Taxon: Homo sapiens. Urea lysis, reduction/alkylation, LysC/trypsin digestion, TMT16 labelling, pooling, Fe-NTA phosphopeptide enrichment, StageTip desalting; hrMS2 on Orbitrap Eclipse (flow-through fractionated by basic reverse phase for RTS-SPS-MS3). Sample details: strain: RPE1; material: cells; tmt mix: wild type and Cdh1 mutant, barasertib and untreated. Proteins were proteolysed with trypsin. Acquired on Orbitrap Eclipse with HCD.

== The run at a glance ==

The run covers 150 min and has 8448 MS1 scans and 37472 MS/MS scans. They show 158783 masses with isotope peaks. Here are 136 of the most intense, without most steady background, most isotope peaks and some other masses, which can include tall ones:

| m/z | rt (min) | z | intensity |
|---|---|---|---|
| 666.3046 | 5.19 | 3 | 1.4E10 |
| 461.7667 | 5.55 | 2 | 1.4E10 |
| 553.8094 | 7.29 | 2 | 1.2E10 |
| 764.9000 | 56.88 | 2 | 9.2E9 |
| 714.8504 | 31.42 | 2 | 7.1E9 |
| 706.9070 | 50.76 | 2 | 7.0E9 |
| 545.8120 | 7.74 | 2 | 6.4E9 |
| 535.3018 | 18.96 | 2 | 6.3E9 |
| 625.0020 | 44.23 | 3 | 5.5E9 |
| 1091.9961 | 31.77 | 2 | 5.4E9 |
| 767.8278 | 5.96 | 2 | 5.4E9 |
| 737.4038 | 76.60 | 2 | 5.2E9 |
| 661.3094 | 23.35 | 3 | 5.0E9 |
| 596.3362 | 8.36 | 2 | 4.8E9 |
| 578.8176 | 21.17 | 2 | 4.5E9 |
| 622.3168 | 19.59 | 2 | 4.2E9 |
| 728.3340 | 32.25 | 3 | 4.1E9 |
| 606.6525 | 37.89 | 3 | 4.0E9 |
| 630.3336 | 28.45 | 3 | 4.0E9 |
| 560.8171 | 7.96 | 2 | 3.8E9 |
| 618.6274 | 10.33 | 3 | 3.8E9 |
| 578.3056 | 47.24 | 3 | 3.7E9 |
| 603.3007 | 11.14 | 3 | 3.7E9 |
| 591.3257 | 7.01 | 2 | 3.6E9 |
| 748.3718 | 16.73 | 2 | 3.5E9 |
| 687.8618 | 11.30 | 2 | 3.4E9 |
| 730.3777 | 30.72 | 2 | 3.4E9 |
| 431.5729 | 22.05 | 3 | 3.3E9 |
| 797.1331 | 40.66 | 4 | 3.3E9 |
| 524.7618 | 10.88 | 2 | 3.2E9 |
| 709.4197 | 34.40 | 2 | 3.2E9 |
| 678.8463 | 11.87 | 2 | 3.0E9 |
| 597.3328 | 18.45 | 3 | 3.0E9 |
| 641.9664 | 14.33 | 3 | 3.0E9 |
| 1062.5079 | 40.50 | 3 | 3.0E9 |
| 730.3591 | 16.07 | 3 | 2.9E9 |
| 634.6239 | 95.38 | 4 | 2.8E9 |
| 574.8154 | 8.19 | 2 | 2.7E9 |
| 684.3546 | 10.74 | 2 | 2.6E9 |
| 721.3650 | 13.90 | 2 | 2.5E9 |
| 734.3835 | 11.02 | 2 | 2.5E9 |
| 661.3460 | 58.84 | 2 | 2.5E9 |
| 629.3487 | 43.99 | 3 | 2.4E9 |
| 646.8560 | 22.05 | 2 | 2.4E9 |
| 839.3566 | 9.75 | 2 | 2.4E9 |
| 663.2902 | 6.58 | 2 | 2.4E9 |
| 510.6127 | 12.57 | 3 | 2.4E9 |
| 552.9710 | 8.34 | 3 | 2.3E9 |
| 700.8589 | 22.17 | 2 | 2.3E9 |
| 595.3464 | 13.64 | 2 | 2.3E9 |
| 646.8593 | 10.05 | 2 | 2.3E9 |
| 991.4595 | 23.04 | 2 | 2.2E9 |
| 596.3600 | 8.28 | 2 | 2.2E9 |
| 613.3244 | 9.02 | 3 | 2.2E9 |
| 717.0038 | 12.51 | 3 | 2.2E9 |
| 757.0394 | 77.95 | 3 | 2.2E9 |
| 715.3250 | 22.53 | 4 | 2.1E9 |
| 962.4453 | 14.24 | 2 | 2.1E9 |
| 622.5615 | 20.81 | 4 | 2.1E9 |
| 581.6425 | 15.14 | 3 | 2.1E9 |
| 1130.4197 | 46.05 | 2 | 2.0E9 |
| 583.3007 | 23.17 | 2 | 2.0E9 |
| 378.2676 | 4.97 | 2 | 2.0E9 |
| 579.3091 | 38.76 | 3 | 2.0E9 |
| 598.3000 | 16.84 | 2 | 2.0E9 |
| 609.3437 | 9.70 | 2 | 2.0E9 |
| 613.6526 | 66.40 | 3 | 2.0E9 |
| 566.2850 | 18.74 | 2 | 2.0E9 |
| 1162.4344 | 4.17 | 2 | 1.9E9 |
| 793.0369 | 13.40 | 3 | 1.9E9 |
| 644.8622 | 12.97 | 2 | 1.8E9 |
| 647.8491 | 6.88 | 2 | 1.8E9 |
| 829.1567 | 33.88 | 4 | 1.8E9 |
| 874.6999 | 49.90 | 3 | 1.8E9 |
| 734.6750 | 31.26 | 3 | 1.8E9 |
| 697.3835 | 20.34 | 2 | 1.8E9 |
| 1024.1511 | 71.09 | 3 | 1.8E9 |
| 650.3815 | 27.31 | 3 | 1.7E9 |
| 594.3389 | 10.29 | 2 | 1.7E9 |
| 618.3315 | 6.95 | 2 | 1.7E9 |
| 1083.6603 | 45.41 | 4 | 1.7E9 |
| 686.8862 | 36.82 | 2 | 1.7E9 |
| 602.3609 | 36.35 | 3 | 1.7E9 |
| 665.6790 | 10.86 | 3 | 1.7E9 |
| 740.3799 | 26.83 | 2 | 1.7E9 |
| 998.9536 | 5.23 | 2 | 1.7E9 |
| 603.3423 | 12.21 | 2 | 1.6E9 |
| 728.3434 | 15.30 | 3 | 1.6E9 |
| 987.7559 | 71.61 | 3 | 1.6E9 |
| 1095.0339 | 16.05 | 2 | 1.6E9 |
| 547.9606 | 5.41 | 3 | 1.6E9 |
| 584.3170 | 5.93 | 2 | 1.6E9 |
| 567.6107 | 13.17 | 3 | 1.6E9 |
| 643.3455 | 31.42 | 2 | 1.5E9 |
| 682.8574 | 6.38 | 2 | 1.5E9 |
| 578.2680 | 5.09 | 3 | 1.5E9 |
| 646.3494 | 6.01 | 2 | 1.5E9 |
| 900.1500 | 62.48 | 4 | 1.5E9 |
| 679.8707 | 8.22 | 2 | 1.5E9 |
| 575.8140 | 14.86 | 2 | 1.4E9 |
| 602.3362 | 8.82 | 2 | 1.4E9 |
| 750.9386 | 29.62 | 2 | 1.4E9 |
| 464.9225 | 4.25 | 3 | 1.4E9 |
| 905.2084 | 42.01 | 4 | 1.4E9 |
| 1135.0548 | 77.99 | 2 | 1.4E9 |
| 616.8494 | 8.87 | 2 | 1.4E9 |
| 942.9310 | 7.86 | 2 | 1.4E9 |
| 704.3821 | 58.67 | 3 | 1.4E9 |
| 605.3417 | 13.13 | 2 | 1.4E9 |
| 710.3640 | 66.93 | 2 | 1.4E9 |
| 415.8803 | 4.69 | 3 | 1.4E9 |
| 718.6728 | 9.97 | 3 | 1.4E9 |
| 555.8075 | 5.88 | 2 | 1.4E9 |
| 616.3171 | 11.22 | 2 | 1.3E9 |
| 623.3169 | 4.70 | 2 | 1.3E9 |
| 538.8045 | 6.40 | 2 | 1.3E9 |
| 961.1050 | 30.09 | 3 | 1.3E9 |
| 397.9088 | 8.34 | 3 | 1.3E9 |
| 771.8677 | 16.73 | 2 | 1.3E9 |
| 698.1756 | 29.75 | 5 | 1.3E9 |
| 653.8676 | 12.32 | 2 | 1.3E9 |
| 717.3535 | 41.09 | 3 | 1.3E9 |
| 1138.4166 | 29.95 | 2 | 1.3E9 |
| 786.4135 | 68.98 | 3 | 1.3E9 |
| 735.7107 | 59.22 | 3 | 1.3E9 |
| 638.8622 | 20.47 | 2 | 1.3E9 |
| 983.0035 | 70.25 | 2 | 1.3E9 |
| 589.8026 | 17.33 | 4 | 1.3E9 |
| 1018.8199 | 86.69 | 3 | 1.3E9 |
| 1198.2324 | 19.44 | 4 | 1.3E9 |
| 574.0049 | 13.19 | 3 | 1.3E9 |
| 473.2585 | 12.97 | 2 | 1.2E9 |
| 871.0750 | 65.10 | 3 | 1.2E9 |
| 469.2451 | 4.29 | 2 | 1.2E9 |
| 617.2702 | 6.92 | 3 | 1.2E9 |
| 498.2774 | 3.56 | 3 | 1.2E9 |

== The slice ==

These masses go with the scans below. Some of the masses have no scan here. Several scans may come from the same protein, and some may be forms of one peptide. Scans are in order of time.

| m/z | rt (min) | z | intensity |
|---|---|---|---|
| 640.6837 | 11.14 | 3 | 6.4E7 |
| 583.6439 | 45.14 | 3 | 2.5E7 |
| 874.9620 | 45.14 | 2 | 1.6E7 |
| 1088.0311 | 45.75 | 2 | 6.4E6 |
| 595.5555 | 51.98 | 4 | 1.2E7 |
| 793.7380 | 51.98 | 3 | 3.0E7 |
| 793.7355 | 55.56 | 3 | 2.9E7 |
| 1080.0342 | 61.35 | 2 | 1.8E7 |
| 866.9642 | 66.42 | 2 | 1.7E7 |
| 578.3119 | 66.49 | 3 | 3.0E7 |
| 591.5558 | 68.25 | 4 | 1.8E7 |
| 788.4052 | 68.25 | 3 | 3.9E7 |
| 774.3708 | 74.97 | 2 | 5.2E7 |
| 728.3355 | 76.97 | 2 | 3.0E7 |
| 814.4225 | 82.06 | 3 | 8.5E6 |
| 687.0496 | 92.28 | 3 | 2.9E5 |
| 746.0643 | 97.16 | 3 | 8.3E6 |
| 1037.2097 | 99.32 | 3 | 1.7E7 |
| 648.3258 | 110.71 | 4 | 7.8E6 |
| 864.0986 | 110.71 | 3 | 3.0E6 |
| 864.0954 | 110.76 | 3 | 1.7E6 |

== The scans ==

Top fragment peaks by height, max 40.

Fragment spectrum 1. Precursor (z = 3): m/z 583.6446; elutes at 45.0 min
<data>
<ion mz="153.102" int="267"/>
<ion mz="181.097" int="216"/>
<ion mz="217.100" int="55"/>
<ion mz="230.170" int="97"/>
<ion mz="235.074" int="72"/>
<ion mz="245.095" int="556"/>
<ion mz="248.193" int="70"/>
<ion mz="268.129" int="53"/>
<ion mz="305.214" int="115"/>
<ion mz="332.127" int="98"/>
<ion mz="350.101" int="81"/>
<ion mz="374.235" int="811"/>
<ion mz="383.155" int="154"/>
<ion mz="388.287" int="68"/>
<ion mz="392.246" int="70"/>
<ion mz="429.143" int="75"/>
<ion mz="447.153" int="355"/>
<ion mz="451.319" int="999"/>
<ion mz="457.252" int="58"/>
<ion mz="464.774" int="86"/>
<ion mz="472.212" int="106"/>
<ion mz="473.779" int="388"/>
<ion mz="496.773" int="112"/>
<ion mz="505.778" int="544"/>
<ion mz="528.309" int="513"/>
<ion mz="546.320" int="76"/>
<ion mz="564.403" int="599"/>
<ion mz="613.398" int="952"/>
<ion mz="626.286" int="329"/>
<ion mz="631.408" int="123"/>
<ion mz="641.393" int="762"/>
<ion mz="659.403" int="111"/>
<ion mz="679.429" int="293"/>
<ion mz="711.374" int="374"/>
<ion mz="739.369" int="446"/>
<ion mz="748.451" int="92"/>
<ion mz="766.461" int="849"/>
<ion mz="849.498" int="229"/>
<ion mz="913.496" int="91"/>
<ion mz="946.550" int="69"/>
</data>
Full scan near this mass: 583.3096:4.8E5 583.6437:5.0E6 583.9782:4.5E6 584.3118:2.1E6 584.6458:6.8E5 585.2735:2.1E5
Proposed peptide: (tmtpro)-S(ph)PGLPM(ox)SDLK(tmtpro) 99%
Matched peaks: 451.319 -> y1; 766.461 -> y4; 641.393 -> b4-H3PO4; 564.403 -> y2; 245.095 -> internal PM(ox); 505.778 -> y6²⁺; 528.309 -> b3-H3PO4; 739.369 -> b4; 473.779 -> y6-CH4SO²⁺; 711.374 -> a4; 447.153 -> internal PM(ox)SD; 626.286 -> b3; 679.429 -> y3; 849.498 -> y5-CH4SO; 305.214 -> whole tag; 496.773 -> y6-H2O²⁺; 472.212 -> b1; 332.127 -> internal PM(ox)S; 748.451 -> y4-H2O; 913.496 -> y5; 350.101 -> internal M(ox)SD; 235.074 -> internal M(ox)S; 946.550 -> y6-CH4SO; 457.252 -> y5²⁺; 217.100 -> internal PM(ox)-CO

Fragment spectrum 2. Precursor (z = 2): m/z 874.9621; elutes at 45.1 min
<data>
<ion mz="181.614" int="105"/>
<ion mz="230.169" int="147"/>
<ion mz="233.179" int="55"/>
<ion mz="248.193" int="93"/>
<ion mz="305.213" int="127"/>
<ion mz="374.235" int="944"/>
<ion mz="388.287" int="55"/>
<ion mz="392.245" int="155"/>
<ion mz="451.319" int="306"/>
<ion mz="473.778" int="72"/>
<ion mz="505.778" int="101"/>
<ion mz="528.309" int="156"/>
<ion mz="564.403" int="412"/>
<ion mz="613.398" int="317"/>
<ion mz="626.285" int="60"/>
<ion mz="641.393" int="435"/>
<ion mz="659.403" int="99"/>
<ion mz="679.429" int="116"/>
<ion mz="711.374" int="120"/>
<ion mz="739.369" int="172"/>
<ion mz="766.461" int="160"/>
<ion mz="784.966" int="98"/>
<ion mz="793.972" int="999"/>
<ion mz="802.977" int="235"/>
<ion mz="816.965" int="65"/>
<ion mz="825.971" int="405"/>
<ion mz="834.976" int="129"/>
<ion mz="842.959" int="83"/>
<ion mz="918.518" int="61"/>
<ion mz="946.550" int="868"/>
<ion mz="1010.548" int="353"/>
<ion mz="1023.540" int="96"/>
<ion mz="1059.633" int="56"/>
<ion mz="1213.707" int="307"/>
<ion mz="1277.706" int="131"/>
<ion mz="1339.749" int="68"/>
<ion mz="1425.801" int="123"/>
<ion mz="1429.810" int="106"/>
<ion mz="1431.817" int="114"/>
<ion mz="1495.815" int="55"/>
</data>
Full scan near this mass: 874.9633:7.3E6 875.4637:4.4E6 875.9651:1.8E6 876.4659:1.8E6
Same neutral mass as scan 1, at another charge and at about the same time. The peaks in common include scan 1's b3, b4, y1, y2, y3, y4 and y6²⁺.
Proposed peptide: (tmtpro)-S(ph)PGLPM(ox)SDLK(tmtpro) 99%
Matched peaks: 946.550 -> y6-CH4SO; 641.393 -> b4-H3PO4; 564.403 -> y2; 825.971 -> prec-H3PO4²⁺; 1010.548 -> y6; 1213.707 -> y9-CH4SO; 451.319 -> y1; 739.369 -> b4; 766.461 -> y4; 528.309 -> b3-H3PO4; 1277.706 -> y9; 305.213 -> whole tag; 711.374 -> a4; 679.429 -> y3; 505.778 -> y6²⁺; 842.959 -> prec-CH4SO²⁺; 473.778 -> y6-CH4SO²⁺; 626.285 -> b3; 1059.633 -> y7-CH4SO

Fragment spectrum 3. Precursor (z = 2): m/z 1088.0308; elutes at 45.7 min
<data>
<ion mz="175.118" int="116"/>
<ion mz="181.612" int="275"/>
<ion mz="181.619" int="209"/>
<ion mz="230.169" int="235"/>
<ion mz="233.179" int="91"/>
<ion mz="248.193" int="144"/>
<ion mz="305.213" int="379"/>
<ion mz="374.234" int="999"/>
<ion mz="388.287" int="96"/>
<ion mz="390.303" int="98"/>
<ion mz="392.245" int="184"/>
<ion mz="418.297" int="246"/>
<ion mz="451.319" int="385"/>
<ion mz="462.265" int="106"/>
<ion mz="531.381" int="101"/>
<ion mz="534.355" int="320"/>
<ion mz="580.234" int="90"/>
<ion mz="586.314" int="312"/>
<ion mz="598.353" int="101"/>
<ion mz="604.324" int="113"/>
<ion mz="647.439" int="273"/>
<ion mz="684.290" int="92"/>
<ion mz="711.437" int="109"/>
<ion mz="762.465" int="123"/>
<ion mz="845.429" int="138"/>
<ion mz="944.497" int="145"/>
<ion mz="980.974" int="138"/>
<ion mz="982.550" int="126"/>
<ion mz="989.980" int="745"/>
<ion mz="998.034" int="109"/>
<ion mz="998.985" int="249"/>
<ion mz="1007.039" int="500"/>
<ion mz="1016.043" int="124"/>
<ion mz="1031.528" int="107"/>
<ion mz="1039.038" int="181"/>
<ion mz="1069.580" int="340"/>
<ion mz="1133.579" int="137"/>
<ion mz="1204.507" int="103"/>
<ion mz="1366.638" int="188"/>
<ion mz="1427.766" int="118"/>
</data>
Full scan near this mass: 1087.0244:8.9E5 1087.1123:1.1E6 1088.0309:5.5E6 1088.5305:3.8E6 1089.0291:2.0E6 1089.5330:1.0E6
Proposed peptide: (tmtpro)-S(ph)PDSATVSGYDIM(ox)K(tmtpro) 90%; alternatively (tmtpro)-SPDS(ph)ATVSGYDIM(ox)K(tmtpro) 5%
Too few site-determining ions to place the modification firmly.
Matched peaks (best match): 451.319 -> y1; 305.213 -> whole tag; 1069.580 -> y7-CH4SO; 534.355 -> y2-CH4SO; 586.314 -> b3-H3PO4; 647.439 -> y3-CH4SO; 1366.638 -> b11-H3PO4; 1039.038 -> prec-H3PO4²⁺; 944.497 -> b7-H3PO4; 845.429 -> b6-H3PO4; 1133.579 -> y7; 982.550 -> y6-CH4SO; 762.465 -> y4-CH4SO; 1427.766 -> y11-CH4SO; 711.437 -> y3; 1031.528 -> b8-H3PO4; 598.353 -> y2; 684.290 -> b3

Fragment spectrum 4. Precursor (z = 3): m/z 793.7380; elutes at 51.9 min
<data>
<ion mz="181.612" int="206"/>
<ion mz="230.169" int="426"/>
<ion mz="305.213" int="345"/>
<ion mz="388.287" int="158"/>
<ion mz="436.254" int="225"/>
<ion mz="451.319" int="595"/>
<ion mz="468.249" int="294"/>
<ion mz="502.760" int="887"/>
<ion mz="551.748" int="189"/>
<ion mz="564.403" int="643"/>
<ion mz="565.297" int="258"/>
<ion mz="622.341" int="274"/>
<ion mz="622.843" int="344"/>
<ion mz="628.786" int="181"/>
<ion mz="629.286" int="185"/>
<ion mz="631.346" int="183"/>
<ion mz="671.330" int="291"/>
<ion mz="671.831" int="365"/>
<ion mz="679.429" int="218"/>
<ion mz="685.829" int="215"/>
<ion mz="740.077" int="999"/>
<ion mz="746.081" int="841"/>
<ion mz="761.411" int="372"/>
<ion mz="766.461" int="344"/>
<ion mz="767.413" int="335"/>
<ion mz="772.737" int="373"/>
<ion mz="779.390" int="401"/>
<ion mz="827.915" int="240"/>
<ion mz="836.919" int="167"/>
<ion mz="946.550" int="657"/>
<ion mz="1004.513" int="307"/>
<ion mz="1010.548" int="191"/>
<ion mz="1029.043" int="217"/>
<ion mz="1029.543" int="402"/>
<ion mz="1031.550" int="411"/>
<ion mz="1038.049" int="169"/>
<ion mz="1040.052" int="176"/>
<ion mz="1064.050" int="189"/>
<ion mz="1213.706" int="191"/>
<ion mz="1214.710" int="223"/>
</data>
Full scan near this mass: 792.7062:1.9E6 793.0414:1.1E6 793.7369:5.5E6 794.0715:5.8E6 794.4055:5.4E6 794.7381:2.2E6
Compared with scan 1, this peptide measures about 630.28 Da heavier. The peaks in common include scan 1's y1, y2, y3 and y4.
Proposed peptide: (tmtpro)-MEVDRS(ph)PGLPM(ox)SDLK(tmtpro) 99%
Matched peaks: 502.760 -> b6-H3PO4²⁺; 946.550 -> y6-CH4SO; 564.403 -> y2; 451.319 -> y1; 779.390 -> b4; 305.213 -> whole tag; 766.461 -> y4; 1004.513 -> b6-H3PO4; 468.249 -> b5²⁺; 565.297 -> b2; 436.254 -> b1; 1214.710 -> y9-CH4SO iso1; 679.429 -> y3; 1213.706 -> y9-CH4SO; 1010.548 -> y6; 551.748 -> b6²⁺; 629.286 -> b8²⁺ iso1; 628.786 -> b8²⁺

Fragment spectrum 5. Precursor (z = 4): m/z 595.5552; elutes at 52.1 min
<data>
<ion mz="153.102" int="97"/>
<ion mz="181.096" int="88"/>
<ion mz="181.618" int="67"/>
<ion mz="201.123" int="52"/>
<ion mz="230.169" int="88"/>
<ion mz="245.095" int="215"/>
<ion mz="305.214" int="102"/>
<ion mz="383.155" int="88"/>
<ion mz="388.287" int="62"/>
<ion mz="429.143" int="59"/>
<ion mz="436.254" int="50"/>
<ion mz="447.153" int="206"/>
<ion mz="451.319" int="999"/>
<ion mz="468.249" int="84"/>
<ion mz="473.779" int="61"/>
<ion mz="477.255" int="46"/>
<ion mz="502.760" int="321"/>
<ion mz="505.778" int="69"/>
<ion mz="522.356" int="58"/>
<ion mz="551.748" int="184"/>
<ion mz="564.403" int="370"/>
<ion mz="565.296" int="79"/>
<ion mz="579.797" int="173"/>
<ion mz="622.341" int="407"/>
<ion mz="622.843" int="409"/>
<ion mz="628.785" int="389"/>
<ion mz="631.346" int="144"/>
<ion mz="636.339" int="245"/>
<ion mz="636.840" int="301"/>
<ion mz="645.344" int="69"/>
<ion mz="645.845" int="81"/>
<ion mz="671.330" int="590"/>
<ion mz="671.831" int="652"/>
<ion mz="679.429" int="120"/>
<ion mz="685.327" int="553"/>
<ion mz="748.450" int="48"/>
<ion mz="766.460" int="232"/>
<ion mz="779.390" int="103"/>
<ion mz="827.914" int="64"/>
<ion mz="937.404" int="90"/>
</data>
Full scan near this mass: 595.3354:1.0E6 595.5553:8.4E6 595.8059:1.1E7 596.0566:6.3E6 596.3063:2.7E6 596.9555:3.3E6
Same neutral mass as scan 4, at another charge and at about the same time. Recurring here: scan 4's b4, b5²⁺, b6²⁺, b8²⁺, y1, y2, y3 and y4.
Proposed peptide: (tmtpro)-MEVDRS(ph)PGLPM(ox)SDLK(tmtpro) 99%
Matched peaks: 451.319 -> y1; 685.327 -> b9²⁺; 628.785 -> b8²⁺; 564.403 -> y2; 502.760 -> b6-H3PO4²⁺; 636.840 -> b9-H3PO4²⁺ iso1; 636.339 -> b9-H3PO4²⁺; 766.460 -> y4; 245.095 -> internal PM(ox); 447.153 -> internal PM(ox)SD; 551.748 -> b6²⁺; 579.797 -> b8-H3PO4²⁺; 679.429 -> y3; 779.390 -> b4; 305.214 -> whole tag; 468.249 -> b5²⁺; 565.296 -> b2; 505.778 -> y6²⁺; 473.779 -> y6-CH4SO²⁺; 436.254 -> b1; 748.450 -> y4-H2O

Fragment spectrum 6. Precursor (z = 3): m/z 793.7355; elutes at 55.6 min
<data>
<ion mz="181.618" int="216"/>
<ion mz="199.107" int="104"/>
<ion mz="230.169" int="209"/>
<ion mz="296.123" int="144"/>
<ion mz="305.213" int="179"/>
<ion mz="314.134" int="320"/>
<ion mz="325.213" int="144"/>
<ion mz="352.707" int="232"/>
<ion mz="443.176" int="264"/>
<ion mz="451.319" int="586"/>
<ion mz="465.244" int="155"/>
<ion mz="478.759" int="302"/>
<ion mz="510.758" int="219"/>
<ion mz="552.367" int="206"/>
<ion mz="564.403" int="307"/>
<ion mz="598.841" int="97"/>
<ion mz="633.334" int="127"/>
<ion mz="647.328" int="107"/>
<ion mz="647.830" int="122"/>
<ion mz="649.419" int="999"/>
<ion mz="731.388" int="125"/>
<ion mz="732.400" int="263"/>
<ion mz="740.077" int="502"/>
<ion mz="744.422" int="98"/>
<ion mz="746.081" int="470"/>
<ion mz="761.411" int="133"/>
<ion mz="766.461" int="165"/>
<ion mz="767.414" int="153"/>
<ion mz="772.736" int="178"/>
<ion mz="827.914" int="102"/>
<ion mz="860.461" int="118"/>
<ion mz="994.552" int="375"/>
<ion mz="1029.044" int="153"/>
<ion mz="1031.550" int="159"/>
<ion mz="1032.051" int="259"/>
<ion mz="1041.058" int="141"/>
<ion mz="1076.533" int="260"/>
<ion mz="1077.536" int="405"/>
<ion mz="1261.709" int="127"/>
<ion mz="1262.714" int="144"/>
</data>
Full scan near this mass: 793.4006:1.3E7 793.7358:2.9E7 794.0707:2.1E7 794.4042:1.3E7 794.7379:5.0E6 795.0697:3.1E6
Proposed peptide: (tmtpro)-C(cam)VS(ph)VQTDPTDEIPTK(tmtpro) selected as M+1 90%
Matched peaks: 649.419 -> y3; 451.319 -> y1; 1077.536 -> b7-H3PO4 iso1; 314.134 -> internal TDP; 443.176 -> internal PTDE; 732.400 -> b4-H3PO4; 1076.533 -> b7-H3PO4; 552.367 -> y2; 305.213 -> whole tag; 465.244 -> b1; 325.213 -> y3²⁺; 296.123 -> internal TDP-H2O; 633.334 -> b3-H3PO4; 860.461 -> b5-H3PO4

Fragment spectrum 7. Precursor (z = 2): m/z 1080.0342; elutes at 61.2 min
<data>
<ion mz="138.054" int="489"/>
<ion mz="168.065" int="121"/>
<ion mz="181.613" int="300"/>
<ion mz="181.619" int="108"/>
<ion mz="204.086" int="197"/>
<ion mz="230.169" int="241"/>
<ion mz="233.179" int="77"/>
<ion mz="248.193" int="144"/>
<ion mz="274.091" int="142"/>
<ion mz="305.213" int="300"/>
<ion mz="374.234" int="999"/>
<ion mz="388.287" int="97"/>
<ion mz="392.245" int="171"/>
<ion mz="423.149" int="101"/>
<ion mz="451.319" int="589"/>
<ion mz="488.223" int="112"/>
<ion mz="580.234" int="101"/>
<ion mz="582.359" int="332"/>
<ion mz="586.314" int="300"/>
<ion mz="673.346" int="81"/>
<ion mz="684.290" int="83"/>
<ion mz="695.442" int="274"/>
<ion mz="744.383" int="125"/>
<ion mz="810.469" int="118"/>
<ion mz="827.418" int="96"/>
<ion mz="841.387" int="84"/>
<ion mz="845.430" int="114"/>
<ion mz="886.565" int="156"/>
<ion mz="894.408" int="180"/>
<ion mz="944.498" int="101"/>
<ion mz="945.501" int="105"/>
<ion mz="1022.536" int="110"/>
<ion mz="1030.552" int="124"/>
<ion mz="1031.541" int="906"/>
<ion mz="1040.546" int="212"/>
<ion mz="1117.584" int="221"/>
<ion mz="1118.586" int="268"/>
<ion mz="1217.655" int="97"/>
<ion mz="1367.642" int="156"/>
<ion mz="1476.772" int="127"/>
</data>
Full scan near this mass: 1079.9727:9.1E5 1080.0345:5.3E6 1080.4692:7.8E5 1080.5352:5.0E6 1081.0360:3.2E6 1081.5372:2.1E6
Against scan 3, the neutral mass is about 15.99 Da lighter. Shared peaks include scan 3's b3 and y1. Shifted by that mass: scan 3's y2 to 582.359, y3 to 695.442, y7 to 1117.584.
Proposed peptide: (tmtpro)-S(ph)PDSATVSGYDIMK(tmtpro) 99%
Matched peaks: 451.319 -> y1; 582.359 -> y2; 305.213 -> whole tag; 586.314 -> b3-H3PO4; 695.442 -> y3; 1118.586 -> y7 iso1; 1117.584 -> y7; 744.383 -> b5-H3PO4; 1030.552 -> y6; 810.469 -> y4; 845.430 -> b6-H3PO4; 945.501 -> b7-H3PO4 iso1; 423.149 -> internal SGYD; 944.498 -> b7-H3PO4; 684.290 -> b3; 673.346 -> b4-H3PO4

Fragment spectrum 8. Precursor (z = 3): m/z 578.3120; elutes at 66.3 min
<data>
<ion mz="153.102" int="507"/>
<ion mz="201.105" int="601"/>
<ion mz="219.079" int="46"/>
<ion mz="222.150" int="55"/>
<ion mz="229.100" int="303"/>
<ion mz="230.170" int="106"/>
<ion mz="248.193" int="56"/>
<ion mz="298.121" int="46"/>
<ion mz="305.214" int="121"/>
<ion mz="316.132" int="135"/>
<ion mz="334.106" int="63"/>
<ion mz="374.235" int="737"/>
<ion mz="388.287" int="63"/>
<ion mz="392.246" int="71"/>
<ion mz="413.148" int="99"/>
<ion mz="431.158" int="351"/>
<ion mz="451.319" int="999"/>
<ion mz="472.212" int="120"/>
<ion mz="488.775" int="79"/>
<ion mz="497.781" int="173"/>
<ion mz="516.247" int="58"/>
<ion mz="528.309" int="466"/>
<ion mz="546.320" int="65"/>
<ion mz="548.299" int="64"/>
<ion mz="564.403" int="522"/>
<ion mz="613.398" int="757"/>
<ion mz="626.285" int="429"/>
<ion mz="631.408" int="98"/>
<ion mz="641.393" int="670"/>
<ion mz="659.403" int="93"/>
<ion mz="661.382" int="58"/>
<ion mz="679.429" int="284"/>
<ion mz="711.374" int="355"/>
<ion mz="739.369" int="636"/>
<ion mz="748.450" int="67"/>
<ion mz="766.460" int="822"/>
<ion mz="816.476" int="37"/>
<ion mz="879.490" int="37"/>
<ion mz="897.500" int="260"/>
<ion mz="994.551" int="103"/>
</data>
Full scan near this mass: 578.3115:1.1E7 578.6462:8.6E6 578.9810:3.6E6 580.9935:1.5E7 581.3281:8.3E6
Relative to scan 2, the neutral mass is about 16.00 Da lighter. Recurring here: that scan's b3, b4, y1, y2, y3 and y4. Shifted by that mass, divided by the ion's charge: scan 2's y6 to 994.551, y6²⁺ to 497.781.
Proposed peptide: (tmtpro)-S(ph)PGLPMSDLK(tmtpro) 99%
Matched peaks: 451.319 -> y1; 766.460 -> y4; 641.393 -> b4-H3PO4; 739.369 -> b4; 201.105 -> internal PM-CO; 564.403 -> y2; 528.309 -> b3-H3PO4; 626.285 -> b3; 711.374 -> a4; 431.158 -> internal PMSD; 229.100 -> internal PM; 679.429 -> y3; 897.500 -> y5; 497.781 -> y6²⁺; 316.132 -> internal PMS; 305.214 -> whole tag; 472.212 -> b1; 994.551 -> y6; 488.775 -> y6-H2O²⁺; 748.450 -> y4-H2O; 334.106 -> internal MSD; 298.121 -> internal PMS-H2O; 219.079 -> internal MS; 879.490 -> y5-H2O

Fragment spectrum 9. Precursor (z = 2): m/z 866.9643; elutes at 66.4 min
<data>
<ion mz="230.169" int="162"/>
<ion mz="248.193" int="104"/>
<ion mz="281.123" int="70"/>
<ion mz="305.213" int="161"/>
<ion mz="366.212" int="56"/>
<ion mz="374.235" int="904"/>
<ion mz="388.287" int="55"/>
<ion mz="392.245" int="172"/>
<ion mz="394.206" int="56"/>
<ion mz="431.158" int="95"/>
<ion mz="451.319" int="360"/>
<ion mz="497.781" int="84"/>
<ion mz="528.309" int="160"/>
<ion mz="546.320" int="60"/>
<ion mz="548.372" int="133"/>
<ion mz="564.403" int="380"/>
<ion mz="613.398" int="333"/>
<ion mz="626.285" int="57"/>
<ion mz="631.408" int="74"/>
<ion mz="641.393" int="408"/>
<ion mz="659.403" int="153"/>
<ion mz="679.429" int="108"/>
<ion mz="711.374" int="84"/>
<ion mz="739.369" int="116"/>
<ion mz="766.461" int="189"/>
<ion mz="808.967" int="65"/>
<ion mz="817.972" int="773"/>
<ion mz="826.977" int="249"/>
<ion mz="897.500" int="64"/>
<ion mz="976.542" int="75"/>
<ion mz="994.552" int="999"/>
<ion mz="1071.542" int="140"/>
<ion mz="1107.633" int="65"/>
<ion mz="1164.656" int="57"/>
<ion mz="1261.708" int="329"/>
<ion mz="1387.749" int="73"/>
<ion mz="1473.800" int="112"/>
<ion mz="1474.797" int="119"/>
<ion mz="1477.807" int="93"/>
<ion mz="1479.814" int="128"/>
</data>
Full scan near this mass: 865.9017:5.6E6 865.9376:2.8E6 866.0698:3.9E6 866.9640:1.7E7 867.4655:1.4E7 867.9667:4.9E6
Same neutral mass as scan 8, at another charge and at about the same time. Recurring here: that scan's b4, y1, y2, y3, y4, y5, y6 and y6²⁺.
Proposed peptide: (tmtpro)-S(ph)PGLPMSDLK(tmtpro) 99%
Matched peaks: 994.552 -> y6; 817.972 -> prec-H3PO4²⁺; 641.393 -> b4-H3PO4; 564.403 -> y2; 451.319 -> y1; 1261.708 -> y9; 766.461 -> y4; 305.213 -> whole tag; 528.309 -> b3-H3PO4; 1071.542 -> b8-H3PO4; 739.369 -> b4; 679.429 -> y3; 431.158 -> internal PMSD; 497.781 -> y6²⁺; 711.374 -> a4; 976.542 -> y6-H2O; 1107.633 -> y7; 897.500 -> y5; 1164.656 -> y8; 626.285 -> b3

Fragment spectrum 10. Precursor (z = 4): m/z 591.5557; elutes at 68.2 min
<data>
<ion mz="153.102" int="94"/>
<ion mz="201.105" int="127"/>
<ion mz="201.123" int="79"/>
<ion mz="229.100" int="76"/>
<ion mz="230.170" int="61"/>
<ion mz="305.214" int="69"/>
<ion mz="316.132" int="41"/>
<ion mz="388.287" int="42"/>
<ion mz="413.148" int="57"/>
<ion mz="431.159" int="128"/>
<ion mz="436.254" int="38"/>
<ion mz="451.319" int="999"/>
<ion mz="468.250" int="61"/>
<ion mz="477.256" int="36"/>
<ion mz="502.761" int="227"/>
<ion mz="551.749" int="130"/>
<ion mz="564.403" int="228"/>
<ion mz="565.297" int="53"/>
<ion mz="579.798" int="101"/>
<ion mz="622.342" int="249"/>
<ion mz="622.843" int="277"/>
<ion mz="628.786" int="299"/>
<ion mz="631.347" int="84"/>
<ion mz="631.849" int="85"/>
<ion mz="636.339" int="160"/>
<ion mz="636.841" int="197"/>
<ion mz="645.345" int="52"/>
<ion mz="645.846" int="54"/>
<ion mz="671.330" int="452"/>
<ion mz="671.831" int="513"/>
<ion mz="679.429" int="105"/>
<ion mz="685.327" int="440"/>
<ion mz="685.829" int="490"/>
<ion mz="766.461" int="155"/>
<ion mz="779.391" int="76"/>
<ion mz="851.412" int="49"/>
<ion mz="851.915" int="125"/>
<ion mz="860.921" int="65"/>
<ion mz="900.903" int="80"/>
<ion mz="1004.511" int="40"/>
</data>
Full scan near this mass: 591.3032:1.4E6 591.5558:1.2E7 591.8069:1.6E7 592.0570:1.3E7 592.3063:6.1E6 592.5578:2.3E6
Compared with scan 5, the neutral mass is about 16.00 Da lighter. Shared peaks include scan 5's b5²⁺, b6²⁺, b8²⁺, b9²⁺, y1, y2, y3 and y4.
Proposed peptide: (tmtpro)-MEVDRS(ph)PGLPMSDLK(tmtpro) 99%
Matched peaks: 451.319 -> y1; 685.829 -> b9²⁺ iso1; 685.327 -> b9²⁺; 628.786 -> b8²⁺; 622.843 -> y9-NH3²⁺; 564.403 -> y2; 502.761 -> b6-H3PO4²⁺; 636.841 -> b9-H3PO4²⁺ iso1; 636.339 -> b9-H3PO4²⁺; 766.461 -> y4; 551.749 -> b6²⁺; 431.159 -> internal PMSD; 201.105 -> internal PM-CO; 679.429 -> y3; 579.798 -> b8-H3PO4²⁺; 779.391 -> b4; 229.100 -> internal PM; 305.214 -> whole tag; 468.250 -> b5²⁺; 565.297 -> b2; 851.412 -> b13-H3PO4²⁺; 316.132 -> internal PMS; 1004.511 -> b6-H3PO4; 436.254 -> b1

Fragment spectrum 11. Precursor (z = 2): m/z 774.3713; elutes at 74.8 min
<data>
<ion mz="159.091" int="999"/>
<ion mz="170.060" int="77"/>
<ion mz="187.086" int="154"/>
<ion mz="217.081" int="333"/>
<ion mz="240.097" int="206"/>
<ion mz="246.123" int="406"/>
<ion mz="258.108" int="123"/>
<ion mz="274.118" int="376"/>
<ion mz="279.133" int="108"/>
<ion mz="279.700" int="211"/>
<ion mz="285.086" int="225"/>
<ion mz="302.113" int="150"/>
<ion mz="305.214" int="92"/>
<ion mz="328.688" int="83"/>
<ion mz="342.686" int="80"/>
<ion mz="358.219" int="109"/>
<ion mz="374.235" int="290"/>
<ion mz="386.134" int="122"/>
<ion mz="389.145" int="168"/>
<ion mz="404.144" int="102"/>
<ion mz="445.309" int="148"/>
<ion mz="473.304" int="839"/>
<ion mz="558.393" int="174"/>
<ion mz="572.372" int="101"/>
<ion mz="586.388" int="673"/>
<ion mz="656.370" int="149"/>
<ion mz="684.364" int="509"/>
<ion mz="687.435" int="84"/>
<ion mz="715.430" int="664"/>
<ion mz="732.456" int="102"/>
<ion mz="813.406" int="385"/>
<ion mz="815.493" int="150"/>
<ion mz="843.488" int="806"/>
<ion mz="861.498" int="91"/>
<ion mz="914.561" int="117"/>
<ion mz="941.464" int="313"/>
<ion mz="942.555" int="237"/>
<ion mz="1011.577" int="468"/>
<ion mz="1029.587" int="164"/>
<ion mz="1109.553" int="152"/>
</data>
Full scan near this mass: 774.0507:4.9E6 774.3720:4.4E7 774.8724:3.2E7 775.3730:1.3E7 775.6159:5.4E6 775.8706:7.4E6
Proposed peptide: (tmtpro)-S(ph)VIEQVSWDT 99%
Matched peaks: 159.091 -> immonium W; 473.304 -> b2-H3PO4; 843.488 -> b5-H3PO4; 586.388 -> b3-H3PO4; 715.430 -> b4-H3PO4; 684.364 -> b3; 246.123 -> internal SW-CO; 813.406 -> b4; 274.118 -> internal SW; 217.081 -> y2-H2O; 941.464 -> b5; 942.555 -> b6-H3PO4; 240.097 -> internal EQ-H2O; 389.145 -> internal SWD; 1029.587 -> b7-H3PO4; 1109.553 -> b7-H2O; 302.113 -> internal WD; 656.370 -> a3; 258.108 -> internal EQ; 305.214 -> whole tag

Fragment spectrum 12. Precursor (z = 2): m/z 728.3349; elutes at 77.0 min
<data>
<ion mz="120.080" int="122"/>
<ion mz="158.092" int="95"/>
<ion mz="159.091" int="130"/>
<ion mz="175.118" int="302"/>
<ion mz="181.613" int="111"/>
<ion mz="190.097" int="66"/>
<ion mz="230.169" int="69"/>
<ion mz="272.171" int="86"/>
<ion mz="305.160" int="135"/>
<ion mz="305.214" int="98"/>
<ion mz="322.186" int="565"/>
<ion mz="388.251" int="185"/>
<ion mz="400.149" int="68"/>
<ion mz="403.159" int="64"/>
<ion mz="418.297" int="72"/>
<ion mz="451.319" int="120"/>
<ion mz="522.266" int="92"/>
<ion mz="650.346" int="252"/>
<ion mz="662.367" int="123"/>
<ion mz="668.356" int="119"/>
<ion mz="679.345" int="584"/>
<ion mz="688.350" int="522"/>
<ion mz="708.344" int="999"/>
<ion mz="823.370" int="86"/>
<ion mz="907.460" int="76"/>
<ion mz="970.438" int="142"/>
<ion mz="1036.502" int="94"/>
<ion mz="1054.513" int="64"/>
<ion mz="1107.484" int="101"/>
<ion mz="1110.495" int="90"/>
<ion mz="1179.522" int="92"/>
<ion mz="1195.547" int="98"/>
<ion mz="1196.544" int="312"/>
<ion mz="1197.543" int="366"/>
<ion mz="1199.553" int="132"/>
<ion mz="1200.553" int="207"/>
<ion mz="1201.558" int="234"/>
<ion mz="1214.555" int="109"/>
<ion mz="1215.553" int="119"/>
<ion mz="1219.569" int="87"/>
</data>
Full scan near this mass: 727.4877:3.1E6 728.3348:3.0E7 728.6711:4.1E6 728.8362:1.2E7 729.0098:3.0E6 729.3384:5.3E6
Proposed peptide: (tmtpro)-T(ph)FDWAEFR 99%
Matched peaks: 708.344 -> y5; 679.345 -> prec-H3PO4²⁺; 322.186 -> y2; 175.118 -> y1; 650.346 -> b3-H3PO4; 970.438 -> y7; 305.160 -> y2-NH3; 159.091 -> immonium W; 120.080 -> immonium F; 305.214 -> whole tag; 158.092 -> y1-NH3; 1036.502 -> b6-H3PO4; 522.266 -> y4; 823.370 -> y6; 907.460 -> b5-H3PO4

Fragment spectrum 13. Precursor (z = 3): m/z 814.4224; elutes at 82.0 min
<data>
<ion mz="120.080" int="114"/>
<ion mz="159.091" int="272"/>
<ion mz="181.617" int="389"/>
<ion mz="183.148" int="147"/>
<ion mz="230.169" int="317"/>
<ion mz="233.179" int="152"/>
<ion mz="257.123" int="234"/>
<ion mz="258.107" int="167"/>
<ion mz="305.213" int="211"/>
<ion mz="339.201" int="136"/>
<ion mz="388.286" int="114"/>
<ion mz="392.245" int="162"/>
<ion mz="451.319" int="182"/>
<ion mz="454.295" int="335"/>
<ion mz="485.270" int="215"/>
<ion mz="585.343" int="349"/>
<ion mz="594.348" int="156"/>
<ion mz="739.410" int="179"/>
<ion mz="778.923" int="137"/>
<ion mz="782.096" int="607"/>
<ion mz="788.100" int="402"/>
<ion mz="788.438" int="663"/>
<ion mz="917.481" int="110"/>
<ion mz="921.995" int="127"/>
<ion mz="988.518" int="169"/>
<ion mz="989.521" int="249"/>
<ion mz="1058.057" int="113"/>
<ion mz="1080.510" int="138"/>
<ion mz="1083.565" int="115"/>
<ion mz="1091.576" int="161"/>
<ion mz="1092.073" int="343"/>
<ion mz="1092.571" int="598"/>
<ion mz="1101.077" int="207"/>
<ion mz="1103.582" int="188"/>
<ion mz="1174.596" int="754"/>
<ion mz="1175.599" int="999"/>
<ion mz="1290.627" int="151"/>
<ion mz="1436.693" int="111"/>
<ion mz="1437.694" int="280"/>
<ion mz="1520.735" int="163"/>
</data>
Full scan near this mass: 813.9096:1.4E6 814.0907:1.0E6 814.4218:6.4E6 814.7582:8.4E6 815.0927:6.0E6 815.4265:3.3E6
Proposed peptide: (tmtpro)-SK(tmtpro)T(ph)FDWAEFRPIQQ 90%; alternatively (tmtpro)-S(ph)K(tmtpro)TFDWAEFRPIQQ 5%
Too few site-determining ions to place the modification firmly.
Matched peaks (best match): 1175.599 -> y9 iso1; 1174.596 -> y9; 788.438 -> y6; 585.343 -> b5-H3PO4²⁺; 454.295 -> b3-H3PO4²⁺; 159.091 -> immonium W; 257.123 -> y2-H2O; 485.270 -> y4; 305.213 -> whole tag; 988.518 -> y8; 258.107 -> y2-NH3; 392.245 -> b1; 339.201 -> internal PIQ; 120.080 -> immonium F; 1436.693 -> y11; 917.481 -> y7

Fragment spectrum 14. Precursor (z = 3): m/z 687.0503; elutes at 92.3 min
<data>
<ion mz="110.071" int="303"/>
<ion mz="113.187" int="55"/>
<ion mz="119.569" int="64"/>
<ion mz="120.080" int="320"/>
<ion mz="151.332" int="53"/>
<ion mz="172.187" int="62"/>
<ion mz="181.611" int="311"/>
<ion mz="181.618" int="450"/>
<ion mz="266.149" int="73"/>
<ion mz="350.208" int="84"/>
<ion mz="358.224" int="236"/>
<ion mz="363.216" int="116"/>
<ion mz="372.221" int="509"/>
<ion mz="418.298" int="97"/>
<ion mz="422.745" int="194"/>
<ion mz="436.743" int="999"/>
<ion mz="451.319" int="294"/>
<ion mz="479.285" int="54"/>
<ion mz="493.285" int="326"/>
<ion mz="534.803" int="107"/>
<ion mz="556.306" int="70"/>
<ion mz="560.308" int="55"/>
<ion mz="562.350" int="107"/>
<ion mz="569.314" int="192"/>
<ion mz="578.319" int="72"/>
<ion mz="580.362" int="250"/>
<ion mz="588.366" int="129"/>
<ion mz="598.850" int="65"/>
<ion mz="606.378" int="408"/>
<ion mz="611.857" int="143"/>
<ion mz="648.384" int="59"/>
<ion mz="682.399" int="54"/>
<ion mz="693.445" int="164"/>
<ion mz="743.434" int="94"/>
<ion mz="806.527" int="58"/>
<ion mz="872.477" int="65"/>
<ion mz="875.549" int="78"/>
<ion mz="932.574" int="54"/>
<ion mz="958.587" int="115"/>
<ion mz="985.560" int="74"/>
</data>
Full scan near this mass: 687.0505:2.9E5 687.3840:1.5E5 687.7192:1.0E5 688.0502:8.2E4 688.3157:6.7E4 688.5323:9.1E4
Proposed peptide: (tmtpro)-LSTHELTS(ph)LLEK(tmtpro) 55%; alternatively (tmtpro)-LSTHELT(ph)SLLEK(tmtpro) 45%
Too few site-determining ions to place the modification firmly.
Matched peaks (best match): 436.743 -> b5²⁺; 372.221 -> b4²⁺; 606.378 -> b3; 493.285 -> b6²⁺; 110.071 -> immonium H; 451.319 -> y1; 580.362 -> y2; 693.445 -> y3; 588.366 -> b3-H2O; 363.216 -> b4-H2O²⁺; 562.350 -> y2-H2O; 534.803 -> b7-H2O²⁺; 418.298 -> b1; 743.434 -> b4; 875.549 -> y5-H3PO4; 985.560 -> b6; 578.319 -> b8-H3PO4²⁺; 872.477 -> b5; 806.527 -> y4

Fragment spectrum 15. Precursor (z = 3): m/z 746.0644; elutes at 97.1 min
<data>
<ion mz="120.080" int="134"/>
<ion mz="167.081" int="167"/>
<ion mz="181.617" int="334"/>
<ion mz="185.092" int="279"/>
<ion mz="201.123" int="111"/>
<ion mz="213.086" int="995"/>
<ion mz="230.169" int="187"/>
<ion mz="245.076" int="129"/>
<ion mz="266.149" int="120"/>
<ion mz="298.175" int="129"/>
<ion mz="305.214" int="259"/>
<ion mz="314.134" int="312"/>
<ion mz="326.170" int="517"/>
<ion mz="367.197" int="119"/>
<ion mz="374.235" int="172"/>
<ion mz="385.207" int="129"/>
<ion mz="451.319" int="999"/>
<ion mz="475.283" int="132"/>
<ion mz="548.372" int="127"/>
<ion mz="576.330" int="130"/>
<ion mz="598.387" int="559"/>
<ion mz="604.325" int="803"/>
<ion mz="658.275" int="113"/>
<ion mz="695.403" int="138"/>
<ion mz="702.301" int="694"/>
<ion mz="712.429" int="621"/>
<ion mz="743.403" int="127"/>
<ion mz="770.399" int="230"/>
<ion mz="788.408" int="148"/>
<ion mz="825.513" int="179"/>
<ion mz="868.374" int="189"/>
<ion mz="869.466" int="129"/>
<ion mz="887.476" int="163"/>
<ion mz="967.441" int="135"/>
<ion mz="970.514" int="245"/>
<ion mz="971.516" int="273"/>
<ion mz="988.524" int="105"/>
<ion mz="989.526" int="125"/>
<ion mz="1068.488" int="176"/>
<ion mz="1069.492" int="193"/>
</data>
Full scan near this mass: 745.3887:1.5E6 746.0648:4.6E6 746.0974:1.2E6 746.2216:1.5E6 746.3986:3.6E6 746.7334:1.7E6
Proposed peptide: (tmtpro)-S(ph)TEPSVTPDLLNFK(tmtpro) 85%; alternatively (tmtpro)-ST(ph)EPSVTPDLLNFK(tmtpro) 15%
Too few site-determining ions to place the modification firmly.
Matched peaks (best match): 451.319 -> y1; 213.086 -> internal PD; 604.325 -> b3-H3PO4; 702.301 -> b3; 712.429 -> y3; 598.387 -> y2; 326.170 -> internal PDL; 314.134 -> internal EPS; 185.092 -> internal PS; 305.214 -> whole tag; 1069.492 -> b7-H2O iso1; 868.374 -> b5-H2O; 825.513 -> y4; 1068.488 -> b7-H2O; 167.081 -> internal PS-H2O; 887.476 -> b6-H3PO4; 788.408 -> b5-H3PO4; 695.403 -> y3-NH3; 967.441 -> b6-H2O; 120.080 -> immonium F; 475.283 -> b2-H3PO4; 298.175 -> internal VTP; 385.207 -> internal PSVT; 989.526 -> b7-H3PO4 iso1; 201.123 -> internal VT; 988.524 -> b7-H3PO4

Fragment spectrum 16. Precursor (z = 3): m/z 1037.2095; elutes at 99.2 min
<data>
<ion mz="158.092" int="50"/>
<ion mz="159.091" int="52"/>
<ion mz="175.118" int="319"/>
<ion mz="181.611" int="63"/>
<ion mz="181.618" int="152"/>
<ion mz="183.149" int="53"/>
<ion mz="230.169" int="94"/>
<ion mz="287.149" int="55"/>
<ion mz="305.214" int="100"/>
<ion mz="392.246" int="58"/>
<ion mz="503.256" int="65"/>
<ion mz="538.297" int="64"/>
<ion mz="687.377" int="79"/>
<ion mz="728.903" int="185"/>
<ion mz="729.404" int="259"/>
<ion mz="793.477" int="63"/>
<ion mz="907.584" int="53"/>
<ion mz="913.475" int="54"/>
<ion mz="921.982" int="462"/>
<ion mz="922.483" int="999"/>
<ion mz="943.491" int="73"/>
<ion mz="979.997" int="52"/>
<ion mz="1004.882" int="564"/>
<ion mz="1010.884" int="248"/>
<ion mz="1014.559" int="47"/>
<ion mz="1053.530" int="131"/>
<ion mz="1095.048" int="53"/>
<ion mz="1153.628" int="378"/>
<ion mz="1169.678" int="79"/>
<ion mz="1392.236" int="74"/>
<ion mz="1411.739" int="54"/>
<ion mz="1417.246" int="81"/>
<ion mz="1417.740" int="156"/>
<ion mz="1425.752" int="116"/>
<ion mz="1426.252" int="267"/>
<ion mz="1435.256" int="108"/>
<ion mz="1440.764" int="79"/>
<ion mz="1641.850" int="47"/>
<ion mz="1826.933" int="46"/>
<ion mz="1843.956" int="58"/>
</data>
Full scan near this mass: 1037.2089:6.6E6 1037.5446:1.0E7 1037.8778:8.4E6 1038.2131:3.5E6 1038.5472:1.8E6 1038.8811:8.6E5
Proposed peptide: (tmtpro)-SK(tmtpro)T(ph)FDWAEFRPIQQALAQER 80%; alternatively (tmtpro)-S(ph)K(tmtpro)TFDWAEFRPIQQALAQER 5%
Too few site-determining ions to place the modification firmly.
Matched peaks (best match): 922.483 -> y15²⁺ iso1; 921.982 -> y15²⁺; 1153.628 -> y10; 175.118 -> y1; 729.404 -> y12²⁺ iso1; 728.903 -> y12²⁺; 305.214 -> whole tag; 1169.678 -> b5-H3PO4; 687.377 -> y6; 943.491 -> y8; 503.256 -> y4; 538.297 -> internal PIQQA; 392.246 -> b1; 913.475 -> y15-NH3²⁺; 907.584 -> b3-H3PO4; 159.091 -> immonium W; 158.092 -> y1-NH3

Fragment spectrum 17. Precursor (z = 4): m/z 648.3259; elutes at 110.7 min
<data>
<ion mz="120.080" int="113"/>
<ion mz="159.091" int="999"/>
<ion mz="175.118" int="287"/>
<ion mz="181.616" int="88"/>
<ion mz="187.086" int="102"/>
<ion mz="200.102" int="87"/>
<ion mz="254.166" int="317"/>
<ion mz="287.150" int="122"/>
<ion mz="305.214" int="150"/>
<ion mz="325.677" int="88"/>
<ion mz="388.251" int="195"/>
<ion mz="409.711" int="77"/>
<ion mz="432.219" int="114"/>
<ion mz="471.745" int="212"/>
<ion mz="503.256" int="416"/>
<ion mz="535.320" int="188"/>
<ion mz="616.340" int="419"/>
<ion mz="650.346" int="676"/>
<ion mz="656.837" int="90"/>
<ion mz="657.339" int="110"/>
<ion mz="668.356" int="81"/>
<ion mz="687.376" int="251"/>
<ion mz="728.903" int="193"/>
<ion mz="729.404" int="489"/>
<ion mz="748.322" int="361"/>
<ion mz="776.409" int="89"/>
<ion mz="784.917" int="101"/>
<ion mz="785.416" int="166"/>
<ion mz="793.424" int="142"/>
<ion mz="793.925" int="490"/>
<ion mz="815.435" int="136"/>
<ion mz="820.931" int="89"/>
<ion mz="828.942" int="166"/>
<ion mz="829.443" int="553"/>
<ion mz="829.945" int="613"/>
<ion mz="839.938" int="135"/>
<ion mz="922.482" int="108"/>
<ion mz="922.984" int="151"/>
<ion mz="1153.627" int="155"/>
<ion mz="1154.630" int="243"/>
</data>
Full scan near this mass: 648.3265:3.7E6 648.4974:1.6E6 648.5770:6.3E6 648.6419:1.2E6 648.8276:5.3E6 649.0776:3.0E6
Proposed peptide: (tmtpro)-T(ph)FDWAEFRPIQQALAQER 99%
Matched peaks: 159.091 -> immonium W; 650.346 -> b3-H3PO4; 616.340 -> y5; 503.256 -> y4; 748.322 -> b3; 175.118 -> y1; 687.376 -> y6; 728.903 -> y12²⁺; 535.320 -> b2-H3PO4; 828.942 -> y14²⁺; 785.416 -> y13-NH3²⁺ iso1; 1153.627 -> y10; 305.214 -> whole tag; 793.424 -> y13²⁺; 815.435 -> y7; 432.219 -> y3; 120.080 -> immonium F; 784.917 -> y13-NH3²⁺; 200.102 -> internal QA

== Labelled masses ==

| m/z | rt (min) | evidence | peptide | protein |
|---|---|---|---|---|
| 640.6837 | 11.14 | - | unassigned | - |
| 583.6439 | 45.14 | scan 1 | (tmtpro)-S(ph)PGLPM(ox)SDLK(tmtpro) | MPRIP |
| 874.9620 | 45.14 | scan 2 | (tmtpro)-S(ph)PGLPM(ox)SDLK(tmtpro) | MPRIP |
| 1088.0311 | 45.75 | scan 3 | (tmtpro)-S(ph)PDSATVSGYDIM(ox)K(tmtpro) (site uncertain) | MPRIP |
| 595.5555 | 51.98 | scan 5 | (tmtpro)-MEVDRS(ph)PGLPM(ox)SDLK(tmtpro) | MPRIP |
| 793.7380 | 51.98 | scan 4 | (tmtpro)-MEVDRS(ph)PGLPM(ox)SDLK(tmtpro) | MPRIP |
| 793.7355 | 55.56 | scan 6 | (tmtpro)-C(cam)VS(ph)VQTDPTDEIPTK(tmtpro) selected as M+1 | SON |
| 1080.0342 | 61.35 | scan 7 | (tmtpro)-S(ph)PDSATVSGYDIMK(tmtpro) | MPRIP |
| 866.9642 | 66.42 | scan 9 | (tmtpro)-S(ph)PGLPMSDLK(tmtpro) | MPRIP |
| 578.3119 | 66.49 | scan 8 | (tmtpro)-S(ph)PGLPMSDLK(tmtpro) | MPRIP |
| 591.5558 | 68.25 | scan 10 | (tmtpro)-MEVDRS(ph)PGLPMSDLK(tmtpro) | MPRIP |
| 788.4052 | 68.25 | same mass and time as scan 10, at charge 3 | (tmtpro)-MEVDRS(ph)PGLPMSDLK(tmtpro) | MPRIP |
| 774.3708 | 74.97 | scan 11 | (tmtpro)-S(ph)VIEQVSWDT | MPRIP |
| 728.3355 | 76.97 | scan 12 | (tmtpro)-T(ph)FDWAEFR | MPRIP |
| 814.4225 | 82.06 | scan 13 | (tmtpro)-SK(tmtpro)T(ph)FDWAEFRPIQQ (site uncertain) | MPRIP |
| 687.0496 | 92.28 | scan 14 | (tmtpro)-LSTHELTS(ph)LLEK(tmtpro) (site uncertain) | MPRIP |
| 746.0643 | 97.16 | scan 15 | (tmtpro)-S(ph)TEPSVTPDLLNFK(tmtpro) (site uncertain) | MPRIP |
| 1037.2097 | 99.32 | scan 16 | (tmtpro)-SK(tmtpro)T(ph)FDWAEFRPIQQALAQER (site uncertain) | MPRIP |
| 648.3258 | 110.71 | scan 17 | (tmtpro)-T(ph)FDWAEFRPIQQALAQER | MPRIP |
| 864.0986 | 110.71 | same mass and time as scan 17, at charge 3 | (tmtpro)-T(ph)FDWAEFRPIQQALAQER | MPRIP |
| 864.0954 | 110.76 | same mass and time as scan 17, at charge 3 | (tmtpro)-T(ph)FDWAEFRPIQQALAQER | MPRIP |

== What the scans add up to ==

- Scans 1, 2, 3, 4, 5, 7, 8, 9, 10, 11, 12, 13, 14, 15, 16 and 17: 10 peptides of Myosin phosphatase Rho-interacting protein (MPRIP, Q6WCQ1). These scans cover residues 377-390, 540-559, 614-628, 670-681, 977-990 and 1016-1025 of its 1025 residues.